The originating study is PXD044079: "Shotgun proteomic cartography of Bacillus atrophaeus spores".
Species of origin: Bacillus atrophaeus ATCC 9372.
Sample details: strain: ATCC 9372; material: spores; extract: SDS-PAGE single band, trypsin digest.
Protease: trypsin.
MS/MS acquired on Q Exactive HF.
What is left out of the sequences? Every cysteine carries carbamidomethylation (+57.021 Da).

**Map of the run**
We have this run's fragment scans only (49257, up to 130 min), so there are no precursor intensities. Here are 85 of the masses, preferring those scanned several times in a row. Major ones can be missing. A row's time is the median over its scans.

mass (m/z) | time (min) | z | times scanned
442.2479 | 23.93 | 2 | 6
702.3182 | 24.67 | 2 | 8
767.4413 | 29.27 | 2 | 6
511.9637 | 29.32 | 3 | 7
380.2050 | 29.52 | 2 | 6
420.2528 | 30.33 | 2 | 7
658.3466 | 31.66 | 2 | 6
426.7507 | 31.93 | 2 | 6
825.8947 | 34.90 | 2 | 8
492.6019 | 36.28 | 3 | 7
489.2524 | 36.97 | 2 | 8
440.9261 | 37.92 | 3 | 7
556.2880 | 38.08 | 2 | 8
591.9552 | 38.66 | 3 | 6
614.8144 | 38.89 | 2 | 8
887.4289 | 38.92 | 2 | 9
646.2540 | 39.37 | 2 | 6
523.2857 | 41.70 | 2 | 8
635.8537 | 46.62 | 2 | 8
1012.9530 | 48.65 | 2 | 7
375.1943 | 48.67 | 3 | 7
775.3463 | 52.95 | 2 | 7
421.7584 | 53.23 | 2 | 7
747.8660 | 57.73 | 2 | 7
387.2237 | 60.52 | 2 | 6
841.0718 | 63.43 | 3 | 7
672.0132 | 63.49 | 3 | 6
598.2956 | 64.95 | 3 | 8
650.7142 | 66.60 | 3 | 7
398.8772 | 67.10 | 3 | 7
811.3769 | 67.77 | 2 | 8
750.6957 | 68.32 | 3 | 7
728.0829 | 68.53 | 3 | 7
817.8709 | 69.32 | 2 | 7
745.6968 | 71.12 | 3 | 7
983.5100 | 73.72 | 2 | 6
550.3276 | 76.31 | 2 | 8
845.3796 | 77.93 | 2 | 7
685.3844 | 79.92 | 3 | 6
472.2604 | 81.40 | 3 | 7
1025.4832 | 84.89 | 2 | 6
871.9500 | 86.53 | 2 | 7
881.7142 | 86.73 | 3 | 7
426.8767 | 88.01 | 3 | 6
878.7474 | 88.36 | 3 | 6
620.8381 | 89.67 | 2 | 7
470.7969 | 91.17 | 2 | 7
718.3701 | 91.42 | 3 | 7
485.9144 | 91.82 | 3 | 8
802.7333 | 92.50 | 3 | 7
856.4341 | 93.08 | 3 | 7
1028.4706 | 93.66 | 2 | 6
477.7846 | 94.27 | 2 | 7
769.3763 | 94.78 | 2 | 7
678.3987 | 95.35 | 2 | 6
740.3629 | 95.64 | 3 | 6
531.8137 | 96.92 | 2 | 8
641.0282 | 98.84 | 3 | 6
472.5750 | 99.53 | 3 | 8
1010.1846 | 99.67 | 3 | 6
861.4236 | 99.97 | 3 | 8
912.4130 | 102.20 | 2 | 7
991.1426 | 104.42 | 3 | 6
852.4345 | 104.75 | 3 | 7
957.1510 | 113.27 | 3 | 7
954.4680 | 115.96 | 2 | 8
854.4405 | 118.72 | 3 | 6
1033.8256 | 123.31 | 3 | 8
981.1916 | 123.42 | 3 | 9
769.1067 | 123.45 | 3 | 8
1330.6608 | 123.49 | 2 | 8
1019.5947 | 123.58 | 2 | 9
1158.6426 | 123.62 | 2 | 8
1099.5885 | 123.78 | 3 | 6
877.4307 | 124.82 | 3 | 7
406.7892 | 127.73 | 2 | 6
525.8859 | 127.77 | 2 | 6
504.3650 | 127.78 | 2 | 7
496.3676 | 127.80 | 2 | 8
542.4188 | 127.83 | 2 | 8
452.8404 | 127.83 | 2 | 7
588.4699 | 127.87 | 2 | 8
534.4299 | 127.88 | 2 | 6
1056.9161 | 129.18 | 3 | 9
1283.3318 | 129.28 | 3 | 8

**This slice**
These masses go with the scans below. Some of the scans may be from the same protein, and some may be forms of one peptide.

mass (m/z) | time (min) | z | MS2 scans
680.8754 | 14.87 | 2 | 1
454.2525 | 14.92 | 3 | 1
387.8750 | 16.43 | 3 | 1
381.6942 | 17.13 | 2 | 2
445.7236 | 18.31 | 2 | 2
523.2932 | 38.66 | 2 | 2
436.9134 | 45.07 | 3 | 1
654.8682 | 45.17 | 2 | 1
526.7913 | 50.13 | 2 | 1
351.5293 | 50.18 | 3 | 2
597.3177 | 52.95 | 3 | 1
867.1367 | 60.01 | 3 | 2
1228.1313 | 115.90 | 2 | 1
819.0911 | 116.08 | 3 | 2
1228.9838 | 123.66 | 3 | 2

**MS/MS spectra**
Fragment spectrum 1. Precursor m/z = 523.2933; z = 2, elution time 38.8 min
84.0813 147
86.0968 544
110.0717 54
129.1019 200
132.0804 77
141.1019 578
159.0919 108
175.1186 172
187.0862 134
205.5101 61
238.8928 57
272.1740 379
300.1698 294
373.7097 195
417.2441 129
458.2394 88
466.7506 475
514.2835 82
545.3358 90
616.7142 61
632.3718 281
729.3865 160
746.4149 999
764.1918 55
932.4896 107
Candidate sequences:
- LWNSKLER, 0.99
Fragment annotation:
84.0813 → Imm-K-NH3
86.0968 → Imm-L/I
159.0919 → Imm-W
175.1186 → y1
272.1740 → a2
300.1698 → b2
373.7097 → y6 2+
417.2441 → y3
458.2394 → y7-NH3 2+
466.7506 → y7 2+
514.2835 → parent-H2O 2+
545.3358 → y4
632.3718 → y5
729.3865 → y6-NH3
746.4149 → y6
932.4896 → y7

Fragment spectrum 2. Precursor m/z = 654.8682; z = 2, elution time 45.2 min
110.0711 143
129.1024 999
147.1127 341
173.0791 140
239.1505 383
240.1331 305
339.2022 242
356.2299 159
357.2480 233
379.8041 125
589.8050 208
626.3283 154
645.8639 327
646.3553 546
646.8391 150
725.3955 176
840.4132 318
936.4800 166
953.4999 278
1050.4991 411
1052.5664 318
Candidate sequences:
- QKVLDVLDNHK, 0.99
Fragment annotation:
110.0711 → Imm-H
129.1024 → y1-H2O
147.1127 → y1
239.1505 → b2-H2O
240.1331 → b2-NH3
339.2022 → b3-NH3
356.2299 → b3
626.3283 → y5
645.8639 → parent-H2O 2+
646.3553 → parent-NH3 2+
725.3955 → y6
840.4132 → y7
936.4800 → y8-NH3
953.4999 → y8
1052.5664 → y9

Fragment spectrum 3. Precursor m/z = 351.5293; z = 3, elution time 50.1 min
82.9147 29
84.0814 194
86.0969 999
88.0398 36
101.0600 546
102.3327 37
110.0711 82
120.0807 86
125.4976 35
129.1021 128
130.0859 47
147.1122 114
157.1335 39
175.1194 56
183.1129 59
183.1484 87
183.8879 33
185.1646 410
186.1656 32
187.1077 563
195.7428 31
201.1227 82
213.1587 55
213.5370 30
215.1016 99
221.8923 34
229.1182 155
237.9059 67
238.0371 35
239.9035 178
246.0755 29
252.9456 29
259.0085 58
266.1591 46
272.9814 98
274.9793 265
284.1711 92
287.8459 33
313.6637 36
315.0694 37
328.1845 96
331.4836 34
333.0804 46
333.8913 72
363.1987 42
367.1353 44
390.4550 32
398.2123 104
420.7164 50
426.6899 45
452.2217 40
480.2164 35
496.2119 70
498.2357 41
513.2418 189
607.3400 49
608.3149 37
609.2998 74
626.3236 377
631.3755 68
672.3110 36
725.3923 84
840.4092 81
Compared with scan 2, the neutral mass is about 256.16 Da lighter. Recurring here: scan 2's y1, y5, y6 and y7.
Candidate sequences:
- VLDVLDNHK, 0.99
Fragment annotation:
84.0814 → Imm-K-NH3
86.0969 → Imm-L/I
88.0398 → Imm-D
110.0711 → Imm-H
129.1021 → y1-H2O
130.0859 → y1-NH3
147.1122 → y1
185.1646 → a2
186.1656 → a2 isotope
187.1077 → int DV-CO
201.1227 → int LD-CO
213.1587 → b2
215.1016 → int DV
229.1182 → int LD
266.1591 → y2-H2O
284.1711 → y2
313.6637 → y5 2+
328.1845 → b3
363.1987 → y6 2+
367.1353 → int DNH
398.2123 → y3
420.7164 → y7 2+
480.2164 → int LDNH
496.2119 → y4-NH3
513.2418 → y4
608.3149 → y5-H2O
609.2998 → y5-NH3
626.3236 → y5
725.3923 → y6
840.4092 → y7

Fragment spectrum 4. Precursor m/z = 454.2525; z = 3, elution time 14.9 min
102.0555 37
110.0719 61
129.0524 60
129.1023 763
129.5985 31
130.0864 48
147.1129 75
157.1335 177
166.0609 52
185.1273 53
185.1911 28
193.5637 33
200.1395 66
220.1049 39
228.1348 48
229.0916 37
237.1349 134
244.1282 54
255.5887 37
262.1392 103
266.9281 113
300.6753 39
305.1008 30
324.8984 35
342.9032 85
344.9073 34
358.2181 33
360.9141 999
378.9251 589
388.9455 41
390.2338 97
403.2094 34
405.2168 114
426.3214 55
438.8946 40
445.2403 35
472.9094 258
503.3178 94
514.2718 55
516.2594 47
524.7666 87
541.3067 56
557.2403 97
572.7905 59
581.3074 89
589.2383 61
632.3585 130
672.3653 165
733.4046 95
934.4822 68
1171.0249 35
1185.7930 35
Candidate sequences:
- AKLNNSTELKDK, 0.99
Fragment annotation:
102.0555 → Imm-E
129.1023 → y1-H2O
130.0864 → y1-NH3
147.1129 → y1
200.1395 → b2
244.1282 → y2-H2O
262.1392 → y2
390.2338 → y3
503.3178 → y4
524.7666 → y9 2+
541.3067 → b5
572.7905 → y10-NH3 2+
581.3074 → y10 2+
632.3585 → y5
733.4046 → y6
934.4822 → y8

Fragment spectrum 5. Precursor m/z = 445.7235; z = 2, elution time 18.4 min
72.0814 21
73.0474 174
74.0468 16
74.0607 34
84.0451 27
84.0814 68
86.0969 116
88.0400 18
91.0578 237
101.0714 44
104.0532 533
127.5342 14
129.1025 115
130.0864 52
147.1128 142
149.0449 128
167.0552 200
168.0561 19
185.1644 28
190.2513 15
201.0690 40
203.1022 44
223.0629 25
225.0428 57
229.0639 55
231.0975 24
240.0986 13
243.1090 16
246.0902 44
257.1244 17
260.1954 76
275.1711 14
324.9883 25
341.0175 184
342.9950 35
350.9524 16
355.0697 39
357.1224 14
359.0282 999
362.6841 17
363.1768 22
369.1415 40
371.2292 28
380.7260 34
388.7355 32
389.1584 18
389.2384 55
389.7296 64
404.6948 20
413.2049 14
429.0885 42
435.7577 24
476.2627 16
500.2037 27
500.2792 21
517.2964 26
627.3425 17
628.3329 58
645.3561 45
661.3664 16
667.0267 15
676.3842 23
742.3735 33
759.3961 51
Candidate sequences:
- MNQQEIK, 0.99
Fragment annotation:
84.0451 → Imm-E-H2O
84.0814 → Imm-K-NH3
86.0969 → Imm-L/I
101.0714 → Imm-Q
104.0532 → Imm-M
129.1025 → y1-H2O
130.0864 → y1-NH3
147.1128 → y1
229.0639 → b2-NH3
246.0902 → b2
260.1954 → y2
357.1224 → b3-NH3
371.2292 → y3-H2O
389.2384 → y3
517.2964 → y4
627.3425 → y5-H2O
628.3329 → y5-NH3
645.3561 → y5
742.3735 → y6-NH3
759.3961 → y6

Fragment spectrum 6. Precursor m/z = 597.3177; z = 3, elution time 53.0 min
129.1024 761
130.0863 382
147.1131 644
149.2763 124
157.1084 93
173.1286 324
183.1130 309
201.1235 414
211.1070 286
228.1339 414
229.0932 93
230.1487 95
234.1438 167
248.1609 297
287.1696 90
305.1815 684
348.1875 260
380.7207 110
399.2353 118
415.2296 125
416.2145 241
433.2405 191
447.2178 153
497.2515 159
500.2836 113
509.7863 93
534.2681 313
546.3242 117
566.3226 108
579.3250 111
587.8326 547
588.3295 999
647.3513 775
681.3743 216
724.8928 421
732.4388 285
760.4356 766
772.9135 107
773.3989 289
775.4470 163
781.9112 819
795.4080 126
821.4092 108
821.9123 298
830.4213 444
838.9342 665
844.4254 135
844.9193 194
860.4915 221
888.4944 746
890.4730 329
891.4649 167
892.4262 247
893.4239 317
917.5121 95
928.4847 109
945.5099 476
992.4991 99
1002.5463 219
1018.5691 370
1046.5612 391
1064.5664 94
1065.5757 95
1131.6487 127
Candidate sequences:
- LNNSTELKDKLWNSK, 0.99
Fragment annotation:
129.1024 → y1-H2O
130.0863 → y1-NH3
147.1131 → y1
211.1070 → b2-NH3
228.1339 → b2
234.1438 → y2
348.1875 → y3
509.7863 → y8 2+
534.2681 → y4
647.3513 → y5
681.3743 → y11 2+
724.8928 → y12 2+
772.9135 → y13-H2O 2+
773.3989 → y13-NH3 2+
775.4470 → y6
781.9112 → y13 2+
830.4213 → y14-NH3 2+
838.9342 → y14 2+
890.4730 → y7
1018.5691 → y8
1131.6487 → y9
Probable second peptide in the scan: RLETFLQGTK, 2+, precursor 596.84. Ions: y2 248.1609, y3 305.1815, b3 399.2353, y4 433.2405, b4 500.2836, y5 546.3242, b6 760.4356, b7 888.4944, b8 945.5099, b9 1046.5612

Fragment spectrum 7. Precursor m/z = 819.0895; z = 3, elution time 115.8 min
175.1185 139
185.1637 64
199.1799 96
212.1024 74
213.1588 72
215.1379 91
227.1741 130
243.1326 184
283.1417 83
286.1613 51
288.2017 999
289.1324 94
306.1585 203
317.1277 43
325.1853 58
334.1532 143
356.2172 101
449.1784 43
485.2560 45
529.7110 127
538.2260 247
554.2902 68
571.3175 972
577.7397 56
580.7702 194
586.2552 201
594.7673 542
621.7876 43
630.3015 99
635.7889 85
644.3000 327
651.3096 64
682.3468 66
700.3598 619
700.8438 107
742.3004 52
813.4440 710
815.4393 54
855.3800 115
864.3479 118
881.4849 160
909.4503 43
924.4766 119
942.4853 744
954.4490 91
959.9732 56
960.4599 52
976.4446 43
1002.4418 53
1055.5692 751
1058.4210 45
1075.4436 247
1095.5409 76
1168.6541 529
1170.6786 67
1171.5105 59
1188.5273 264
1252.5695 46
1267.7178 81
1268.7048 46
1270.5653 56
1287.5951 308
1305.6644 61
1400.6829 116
Candidate sequences:
- WFDGKDDPNLVILEIEPADIR, 0.99
Fragment annotation:
175.1185 → y1
185.1637 → int LV-CO
199.1799 → int IL-CO
212.1024 → int PN
213.1588 → int LV
215.1379 → int LE-CO
227.1741 → int IL
243.1326 → int LE
286.1613 → y5 2+
288.2017 → y2
306.1585 → a2
325.1853 → int PNL
334.1532 → b2
356.2172 → int ILE
449.1784 → b3
485.2560 → int LEIE
529.7110 → b9-NH3 2+
538.2260 → b9 2+
554.2902 → y5-NH3
571.3175 → y5
586.2552 → b10-NH3 2+
594.7673 → b10 2+
635.7889 → b11-NH3 2+
644.3000 → b11 2+
682.3468 → y6-H2O
700.3598 → y6
700.8438 → b12 2+
813.4440 → y7
864.3479 → b7
924.4766 → y8-H2O
942.4853 → y8
1055.5692 → y9
1058.4210 → b9-NH3
1075.4436 → b9
1168.6541 → y10
1171.5105 → b10-NH3
1188.5273 → b10
1267.7178 → y11
1270.5653 → b11-NH3
1287.5951 → b11
1400.6829 → b12

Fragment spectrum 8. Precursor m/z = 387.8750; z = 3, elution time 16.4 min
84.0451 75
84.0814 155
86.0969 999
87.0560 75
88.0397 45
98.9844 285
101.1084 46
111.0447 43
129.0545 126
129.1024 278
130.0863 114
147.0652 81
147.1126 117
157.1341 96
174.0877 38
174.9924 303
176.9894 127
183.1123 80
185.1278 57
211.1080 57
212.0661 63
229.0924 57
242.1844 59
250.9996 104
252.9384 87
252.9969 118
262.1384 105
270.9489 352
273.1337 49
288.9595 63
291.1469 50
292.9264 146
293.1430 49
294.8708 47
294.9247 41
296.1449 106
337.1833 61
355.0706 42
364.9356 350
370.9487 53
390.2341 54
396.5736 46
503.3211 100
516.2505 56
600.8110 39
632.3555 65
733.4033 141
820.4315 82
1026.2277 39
Relative to scan 4, the neutral mass is about 199.13 Da lighter. Recurring here: scan 4's y1, y2, y3, y4, y5 and y6.
Candidate sequences:
- LNNSTELKDK, 0.99
Fragment annotation:
84.0451 → Imm-E-H2O
84.0814 → Imm-K-NH3
86.0969 → Imm-L/I
87.0560 → Imm-N
88.0397 → Imm-D
129.1024 → y1-H2O
130.0863 → y1-NH3
147.1126 → y1
211.1080 → b2-NH3
262.1384 → y2
390.2341 → y3
503.3211 → y4
516.2505 → y9-NH3 2+
632.3555 → y5
733.4033 → y6
820.4315 → y7

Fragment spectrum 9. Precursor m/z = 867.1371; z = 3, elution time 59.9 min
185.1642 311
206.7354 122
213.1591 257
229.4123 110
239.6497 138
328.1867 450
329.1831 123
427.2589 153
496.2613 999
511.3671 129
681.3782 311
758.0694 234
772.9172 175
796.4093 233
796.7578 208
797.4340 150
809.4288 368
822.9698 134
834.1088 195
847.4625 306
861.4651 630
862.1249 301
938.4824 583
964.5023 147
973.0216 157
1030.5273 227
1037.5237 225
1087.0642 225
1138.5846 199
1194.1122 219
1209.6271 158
Compared with scan 3, the neutral mass is about 1546.82 Da heavier. Shared peaks include scan 3's b2 and b3. Shifted by that mass, divided by the ion's charge: scan 3's y5 2+ to 1087.0642 (y20 2+ here), y7 2+ to 1194.1122 (y22 2+ here).
Candidate sequences:
- VLDVLDNHKVGSLATVEQGKPHSR, 0.99
Fragment annotation:
185.1642 → a2
213.1591 → b2
328.1867 → b3
329.1831 → int GSLA
427.2589 → b4
496.2613 → y4
681.3782 → y6
758.0694 → y21 3+
772.9172 → b15-H2O 2+
809.4288 → y7
834.1088 → y23 3+
847.4625 → y16 2+
861.4651 → parent-NH3 3+
938.4824 → y8
964.5023 → y18-NH3 2+
973.0216 → y18 2+
1030.5273 → y19 2+
1087.0642 → y20 2+
1138.5846 → y10
1194.1122 → y22 2+
1209.6271 → y11

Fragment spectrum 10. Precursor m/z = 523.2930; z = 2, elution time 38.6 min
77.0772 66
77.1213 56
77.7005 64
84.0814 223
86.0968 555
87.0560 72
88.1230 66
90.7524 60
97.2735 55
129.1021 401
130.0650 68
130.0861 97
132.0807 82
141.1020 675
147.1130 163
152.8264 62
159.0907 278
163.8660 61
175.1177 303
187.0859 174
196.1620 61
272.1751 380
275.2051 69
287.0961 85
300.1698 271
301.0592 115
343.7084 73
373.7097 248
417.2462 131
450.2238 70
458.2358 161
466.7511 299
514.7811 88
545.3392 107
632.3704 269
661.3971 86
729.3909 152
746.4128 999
Same precursor as scan 1 and at about the same time. Shared peaks include that scan's b2, y1, y3, y4, y5, y6, y6 2+ and y7 2+.
Candidate sequences:
- LWNSKLER, 0.99
Fragment annotation:
84.0814 → Imm-K-NH3
86.0968 → Imm-L/I
87.0560 → Imm-N
159.0907 → Imm-W
175.1177 → y1
272.1751 → a2
300.1698 → b2
373.7097 → y6 2+
417.2462 → y3
458.2358 → y7-NH3 2+
466.7511 → y7 2+
514.7811 → parent-NH3 2+
545.3392 → y4
632.3704 → y5
729.3909 → y6-NH3
746.4128 → y6

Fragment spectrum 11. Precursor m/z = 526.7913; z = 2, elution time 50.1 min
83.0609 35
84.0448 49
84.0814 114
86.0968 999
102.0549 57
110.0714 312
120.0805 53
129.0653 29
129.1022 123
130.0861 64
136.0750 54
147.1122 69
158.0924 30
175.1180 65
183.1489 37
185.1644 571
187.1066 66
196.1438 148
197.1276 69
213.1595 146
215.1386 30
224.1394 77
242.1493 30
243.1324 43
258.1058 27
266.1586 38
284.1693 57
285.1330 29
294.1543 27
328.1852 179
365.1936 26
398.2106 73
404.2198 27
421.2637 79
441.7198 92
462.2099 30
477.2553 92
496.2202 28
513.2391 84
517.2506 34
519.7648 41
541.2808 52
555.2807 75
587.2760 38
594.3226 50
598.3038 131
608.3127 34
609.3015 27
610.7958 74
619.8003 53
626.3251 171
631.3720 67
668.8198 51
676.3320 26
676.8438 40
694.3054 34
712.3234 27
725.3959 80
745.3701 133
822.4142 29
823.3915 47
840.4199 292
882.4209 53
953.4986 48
The same neutral mass as scan 3, in a different charge state and at about the same time. Shared peaks include scan 3's b3, y1, y2, y3, y4, y5, y6 and y7.
Candidate sequences:
- VLDVLDNHK, 0.99
Fragment annotation:
84.0814 → Imm-K-NH3
86.0968 → Imm-L/I
110.0714 → Imm-H
129.1022 → y1-H2O
130.0861 → y1-NH3
147.1122 → y1
185.1644 → a2
213.1595 → b2
266.1586 → y2-H2O
284.1693 → y2
328.1852 → b3
398.2106 → y3
477.2553 → y8 2+
496.2202 → y4-NH3
513.2391 → y4
608.3127 → y5-H2O
609.3015 → y5-NH3
626.3251 → y5
725.3959 → y6
822.4142 → y7-H2O
823.3915 → y7-NH3
840.4199 → y7
953.4986 → y8

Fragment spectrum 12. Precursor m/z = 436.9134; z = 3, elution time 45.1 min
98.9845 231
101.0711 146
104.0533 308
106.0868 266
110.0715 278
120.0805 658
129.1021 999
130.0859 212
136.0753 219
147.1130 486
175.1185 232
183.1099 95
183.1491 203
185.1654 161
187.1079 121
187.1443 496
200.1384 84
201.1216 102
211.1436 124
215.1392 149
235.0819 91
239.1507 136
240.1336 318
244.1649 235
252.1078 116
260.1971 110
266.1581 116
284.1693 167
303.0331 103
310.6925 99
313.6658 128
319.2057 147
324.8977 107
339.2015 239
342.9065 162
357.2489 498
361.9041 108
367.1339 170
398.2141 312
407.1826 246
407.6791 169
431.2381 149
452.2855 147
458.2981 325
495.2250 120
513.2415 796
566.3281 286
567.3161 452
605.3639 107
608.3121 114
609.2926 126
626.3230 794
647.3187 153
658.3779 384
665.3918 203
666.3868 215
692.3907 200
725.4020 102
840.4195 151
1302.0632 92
The same neutral mass as scan 2, in a different charge state and at about the same time. Shared peaks include that scan's y1, y5, y6 and y7.
Candidate sequences:
- QKVLDVLDNHK, 0.99
Fragment annotation:
101.0711 → a1
110.0715 → Imm-H
120.0805 → b2-H2O 2+
129.1021 → y1-H2O
130.0859 → y1-NH3
147.1130 → y1
239.1507 → b2-H2O
240.1336 → b2-NH3
252.1078 → int NH
266.1581 → y2-H2O
284.1693 → y2
313.6658 → y5 2+
339.2015 → b3-NH3
367.1339 → int DNH
398.2141 → y3
431.2381 → parent-NH3 3+
452.2855 → b4-NH3
495.2250 → y4-H2O
513.2415 → y4
566.3281 → b5-H2O
567.3161 → b5-NH3
608.3121 → y5-H2O
609.2926 → y5-NH3
626.3230 → y5
665.3918 → b6-H2O
666.3868 → b6-NH3
725.4020 → y6
840.4195 → y7

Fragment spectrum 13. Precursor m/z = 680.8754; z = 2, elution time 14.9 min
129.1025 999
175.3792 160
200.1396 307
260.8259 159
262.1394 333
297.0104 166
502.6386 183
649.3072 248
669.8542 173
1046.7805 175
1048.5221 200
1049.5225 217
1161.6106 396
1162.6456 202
Candidate sequences:
- AKLNNSTELKDK, 0.90
Fragment annotation:
129.1025 → y1-H2O
200.1396 → b2
262.1394 → y2
1048.5221 → y9
1049.5225 → y9 isotope
1161.6106 → y10

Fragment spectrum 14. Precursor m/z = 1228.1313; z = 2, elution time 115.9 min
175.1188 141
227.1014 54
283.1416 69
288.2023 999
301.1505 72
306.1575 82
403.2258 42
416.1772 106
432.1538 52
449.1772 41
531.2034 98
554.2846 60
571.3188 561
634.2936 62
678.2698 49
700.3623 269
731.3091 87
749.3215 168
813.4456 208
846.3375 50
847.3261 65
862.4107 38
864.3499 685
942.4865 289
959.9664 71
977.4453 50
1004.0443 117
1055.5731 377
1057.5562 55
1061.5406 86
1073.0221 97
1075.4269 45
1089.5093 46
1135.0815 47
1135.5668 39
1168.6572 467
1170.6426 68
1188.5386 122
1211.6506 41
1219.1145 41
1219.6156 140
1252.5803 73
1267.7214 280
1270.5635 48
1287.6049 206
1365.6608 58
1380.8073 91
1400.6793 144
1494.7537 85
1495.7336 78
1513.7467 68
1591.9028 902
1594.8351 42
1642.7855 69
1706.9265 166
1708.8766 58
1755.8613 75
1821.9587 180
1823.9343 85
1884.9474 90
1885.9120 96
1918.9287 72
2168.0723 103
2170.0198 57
Same neutral mass as scan 7, at another charge and at about the same time. Shared peaks include that scan's y2, y5, y6, y7, y8, y9, y10 and y11.
Candidate sequences:
- WFDGKDDPNLVILEIEPADIR, 0.99
Fragment annotation:
175.1188 → y1
227.1014 → int EP
288.2023 → y2
301.1505 → int DGK
306.1575 → a2
403.2258 → y3
416.1772 → int DGKD
449.1772 → b3
554.2846 → y5-NH3
571.3188 → y5
634.2936 → b5
700.3623 → y6
731.3091 → b6-H2O
749.3215 → b6
813.4456 → y7
846.3375 → b7-H2O
847.3261 → b7-NH3
864.3499 → b7
942.4865 → y8
1004.0443 → y18 2+
1055.5731 → y9
1061.5406 → y19 2+
1075.4269 → b9
1135.0815 → y20 2+
1168.6572 → y10
1188.5386 → b10
1219.1145 → parent-H2O 2+
1219.6156 → parent-NH3 2+
1267.7214 → y11
1270.5635 → b11-NH3
1287.6049 → b11
1380.8073 → y12
1400.6793 → b12
1495.7336 → b13-H2O
1513.7467 → b13
1591.9028 → y14
1642.7855 → b14
1706.9265 → y15
1755.8613 → b15
1821.9587 → y16
1884.9474 → b16
2168.0723 → b19

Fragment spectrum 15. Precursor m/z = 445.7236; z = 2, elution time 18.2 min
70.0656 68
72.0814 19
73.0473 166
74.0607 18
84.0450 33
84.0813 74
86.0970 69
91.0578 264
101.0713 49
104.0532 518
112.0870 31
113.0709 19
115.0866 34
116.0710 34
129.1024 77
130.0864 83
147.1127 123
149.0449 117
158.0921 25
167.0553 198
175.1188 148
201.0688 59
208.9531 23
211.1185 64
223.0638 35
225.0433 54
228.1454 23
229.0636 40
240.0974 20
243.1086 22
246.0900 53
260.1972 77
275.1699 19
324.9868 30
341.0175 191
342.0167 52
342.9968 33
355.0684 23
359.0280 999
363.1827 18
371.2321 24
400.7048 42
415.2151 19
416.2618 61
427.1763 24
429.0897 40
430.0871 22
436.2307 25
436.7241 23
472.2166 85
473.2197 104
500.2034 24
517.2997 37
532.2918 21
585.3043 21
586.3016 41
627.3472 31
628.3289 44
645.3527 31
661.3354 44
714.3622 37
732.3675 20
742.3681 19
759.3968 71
The same precursor as scan 5 and at about the same time. Recurring here: that scan's b2, y1, y2, y4, y5 and y6.
Candidate sequences:
- MNQQEIK, 0.99
Fragment annotation:
84.0450 → Imm-E-H2O
84.0813 → Imm-K-NH3
86.0970 → Imm-L/I
101.0713 → Imm-Q
104.0532 → Imm-M
129.1024 → y1-H2O
130.0864 → y1-NH3
147.1127 → y1
229.0636 → b2-NH3
246.0900 → b2
260.1972 → y2
371.2321 → y3-H2O
436.7241 → parent-H2O 2+
517.2997 → y4
627.3472 → y5-H2O
628.3289 → y5-NH3
645.3527 → y5
742.3681 → y6-NH3
759.3968 → y6

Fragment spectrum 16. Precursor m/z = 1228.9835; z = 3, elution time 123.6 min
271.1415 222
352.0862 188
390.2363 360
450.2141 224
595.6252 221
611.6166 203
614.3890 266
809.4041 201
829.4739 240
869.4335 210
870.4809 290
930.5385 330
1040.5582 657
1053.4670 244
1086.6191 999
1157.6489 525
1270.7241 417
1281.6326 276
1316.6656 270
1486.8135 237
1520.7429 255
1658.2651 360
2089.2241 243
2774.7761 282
Candidate sequences: no reliable match

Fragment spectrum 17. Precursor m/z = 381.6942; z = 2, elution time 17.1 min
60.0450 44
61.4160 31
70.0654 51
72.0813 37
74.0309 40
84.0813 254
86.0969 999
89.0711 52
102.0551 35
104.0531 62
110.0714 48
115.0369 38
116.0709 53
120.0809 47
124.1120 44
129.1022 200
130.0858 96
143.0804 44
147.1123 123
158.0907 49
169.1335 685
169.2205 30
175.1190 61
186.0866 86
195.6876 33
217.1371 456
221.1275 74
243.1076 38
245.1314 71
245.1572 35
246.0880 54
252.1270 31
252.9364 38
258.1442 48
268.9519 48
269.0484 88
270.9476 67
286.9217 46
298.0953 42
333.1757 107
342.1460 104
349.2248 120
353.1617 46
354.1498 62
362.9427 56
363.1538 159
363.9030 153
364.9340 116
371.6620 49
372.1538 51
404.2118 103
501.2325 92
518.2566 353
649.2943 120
Candidate sequences:
- LMNAGEK, 0.99
Fragment annotation:
84.0813 → Imm-K-NH3
86.0969 → Imm-L/I
102.0551 → Imm-E
104.0531 → Imm-M
129.1022 → y1-H2O
130.0858 → y1-NH3
147.1123 → y1
158.0907 → int NA-CO
186.0866 → int NA
217.1371 → a2
243.1076 → int NAG
245.1314 → b2
246.0880 → int MN
258.1442 → y2-H2O
333.1757 → y3
342.1460 → b3-NH3
404.2118 → y4
501.2325 → y5-NH3
518.2566 → y5
649.2943 → y6

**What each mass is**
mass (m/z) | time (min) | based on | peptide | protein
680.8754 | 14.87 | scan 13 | AKLNNSTELKDK | General stress protein (A0ABM5M4J8)
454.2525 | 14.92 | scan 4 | AKLNNSTELKDK | General stress protein (A0ABM5M4J8)
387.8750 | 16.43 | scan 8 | LNNSTELKDK | General stress protein (A0ABM5M4J8)
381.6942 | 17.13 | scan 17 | LMNAGEK | General stress protein (A0ABM5M4J8)
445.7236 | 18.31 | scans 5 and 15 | MNQQEIK | General stress protein (A0ABM5M4J8)
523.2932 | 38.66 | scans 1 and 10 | LWNSKLER | General stress protein (A0ABM5M4J8)
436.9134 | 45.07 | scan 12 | QKVLDVLDNHK | General stress protein (A0ABM5M4J8)
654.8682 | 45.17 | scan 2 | QKVLDVLDNHK | General stress protein (A0ABM5M4J8)
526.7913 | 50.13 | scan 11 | VLDVLDNHK | General stress protein (A0ABM5M4J8)
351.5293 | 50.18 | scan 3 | VLDVLDNHK | General stress protein (A0ABM5M4J8)
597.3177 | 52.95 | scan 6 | LNNSTELKDKLWNSK | General stress protein (A0ABM5M4J8)
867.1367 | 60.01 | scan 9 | VLDVLDNHKVGSLATVEQGKPHSR | General stress protein (A0ABM5M4J8)
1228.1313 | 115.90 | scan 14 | WFDGKDDPNLVILEIEPADIR | General stress protein (A0ABM5M4J8)
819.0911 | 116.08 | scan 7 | WFDGKDDPNLVILEIEPADIR | General stress protein (A0ABM5M4J8)
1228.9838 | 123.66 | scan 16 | unlabelled | -

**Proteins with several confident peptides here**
- Scans 1, 2, 3, 4, 5, 6, 7, 8, 9, 10, 11, 12, 13, 14, 15 and 17: 10 peptides of General stress protein (BATR1942_20825, A0ABM5M4J8). These scans cover residues 1-33 and 86-133 of its 142 residues.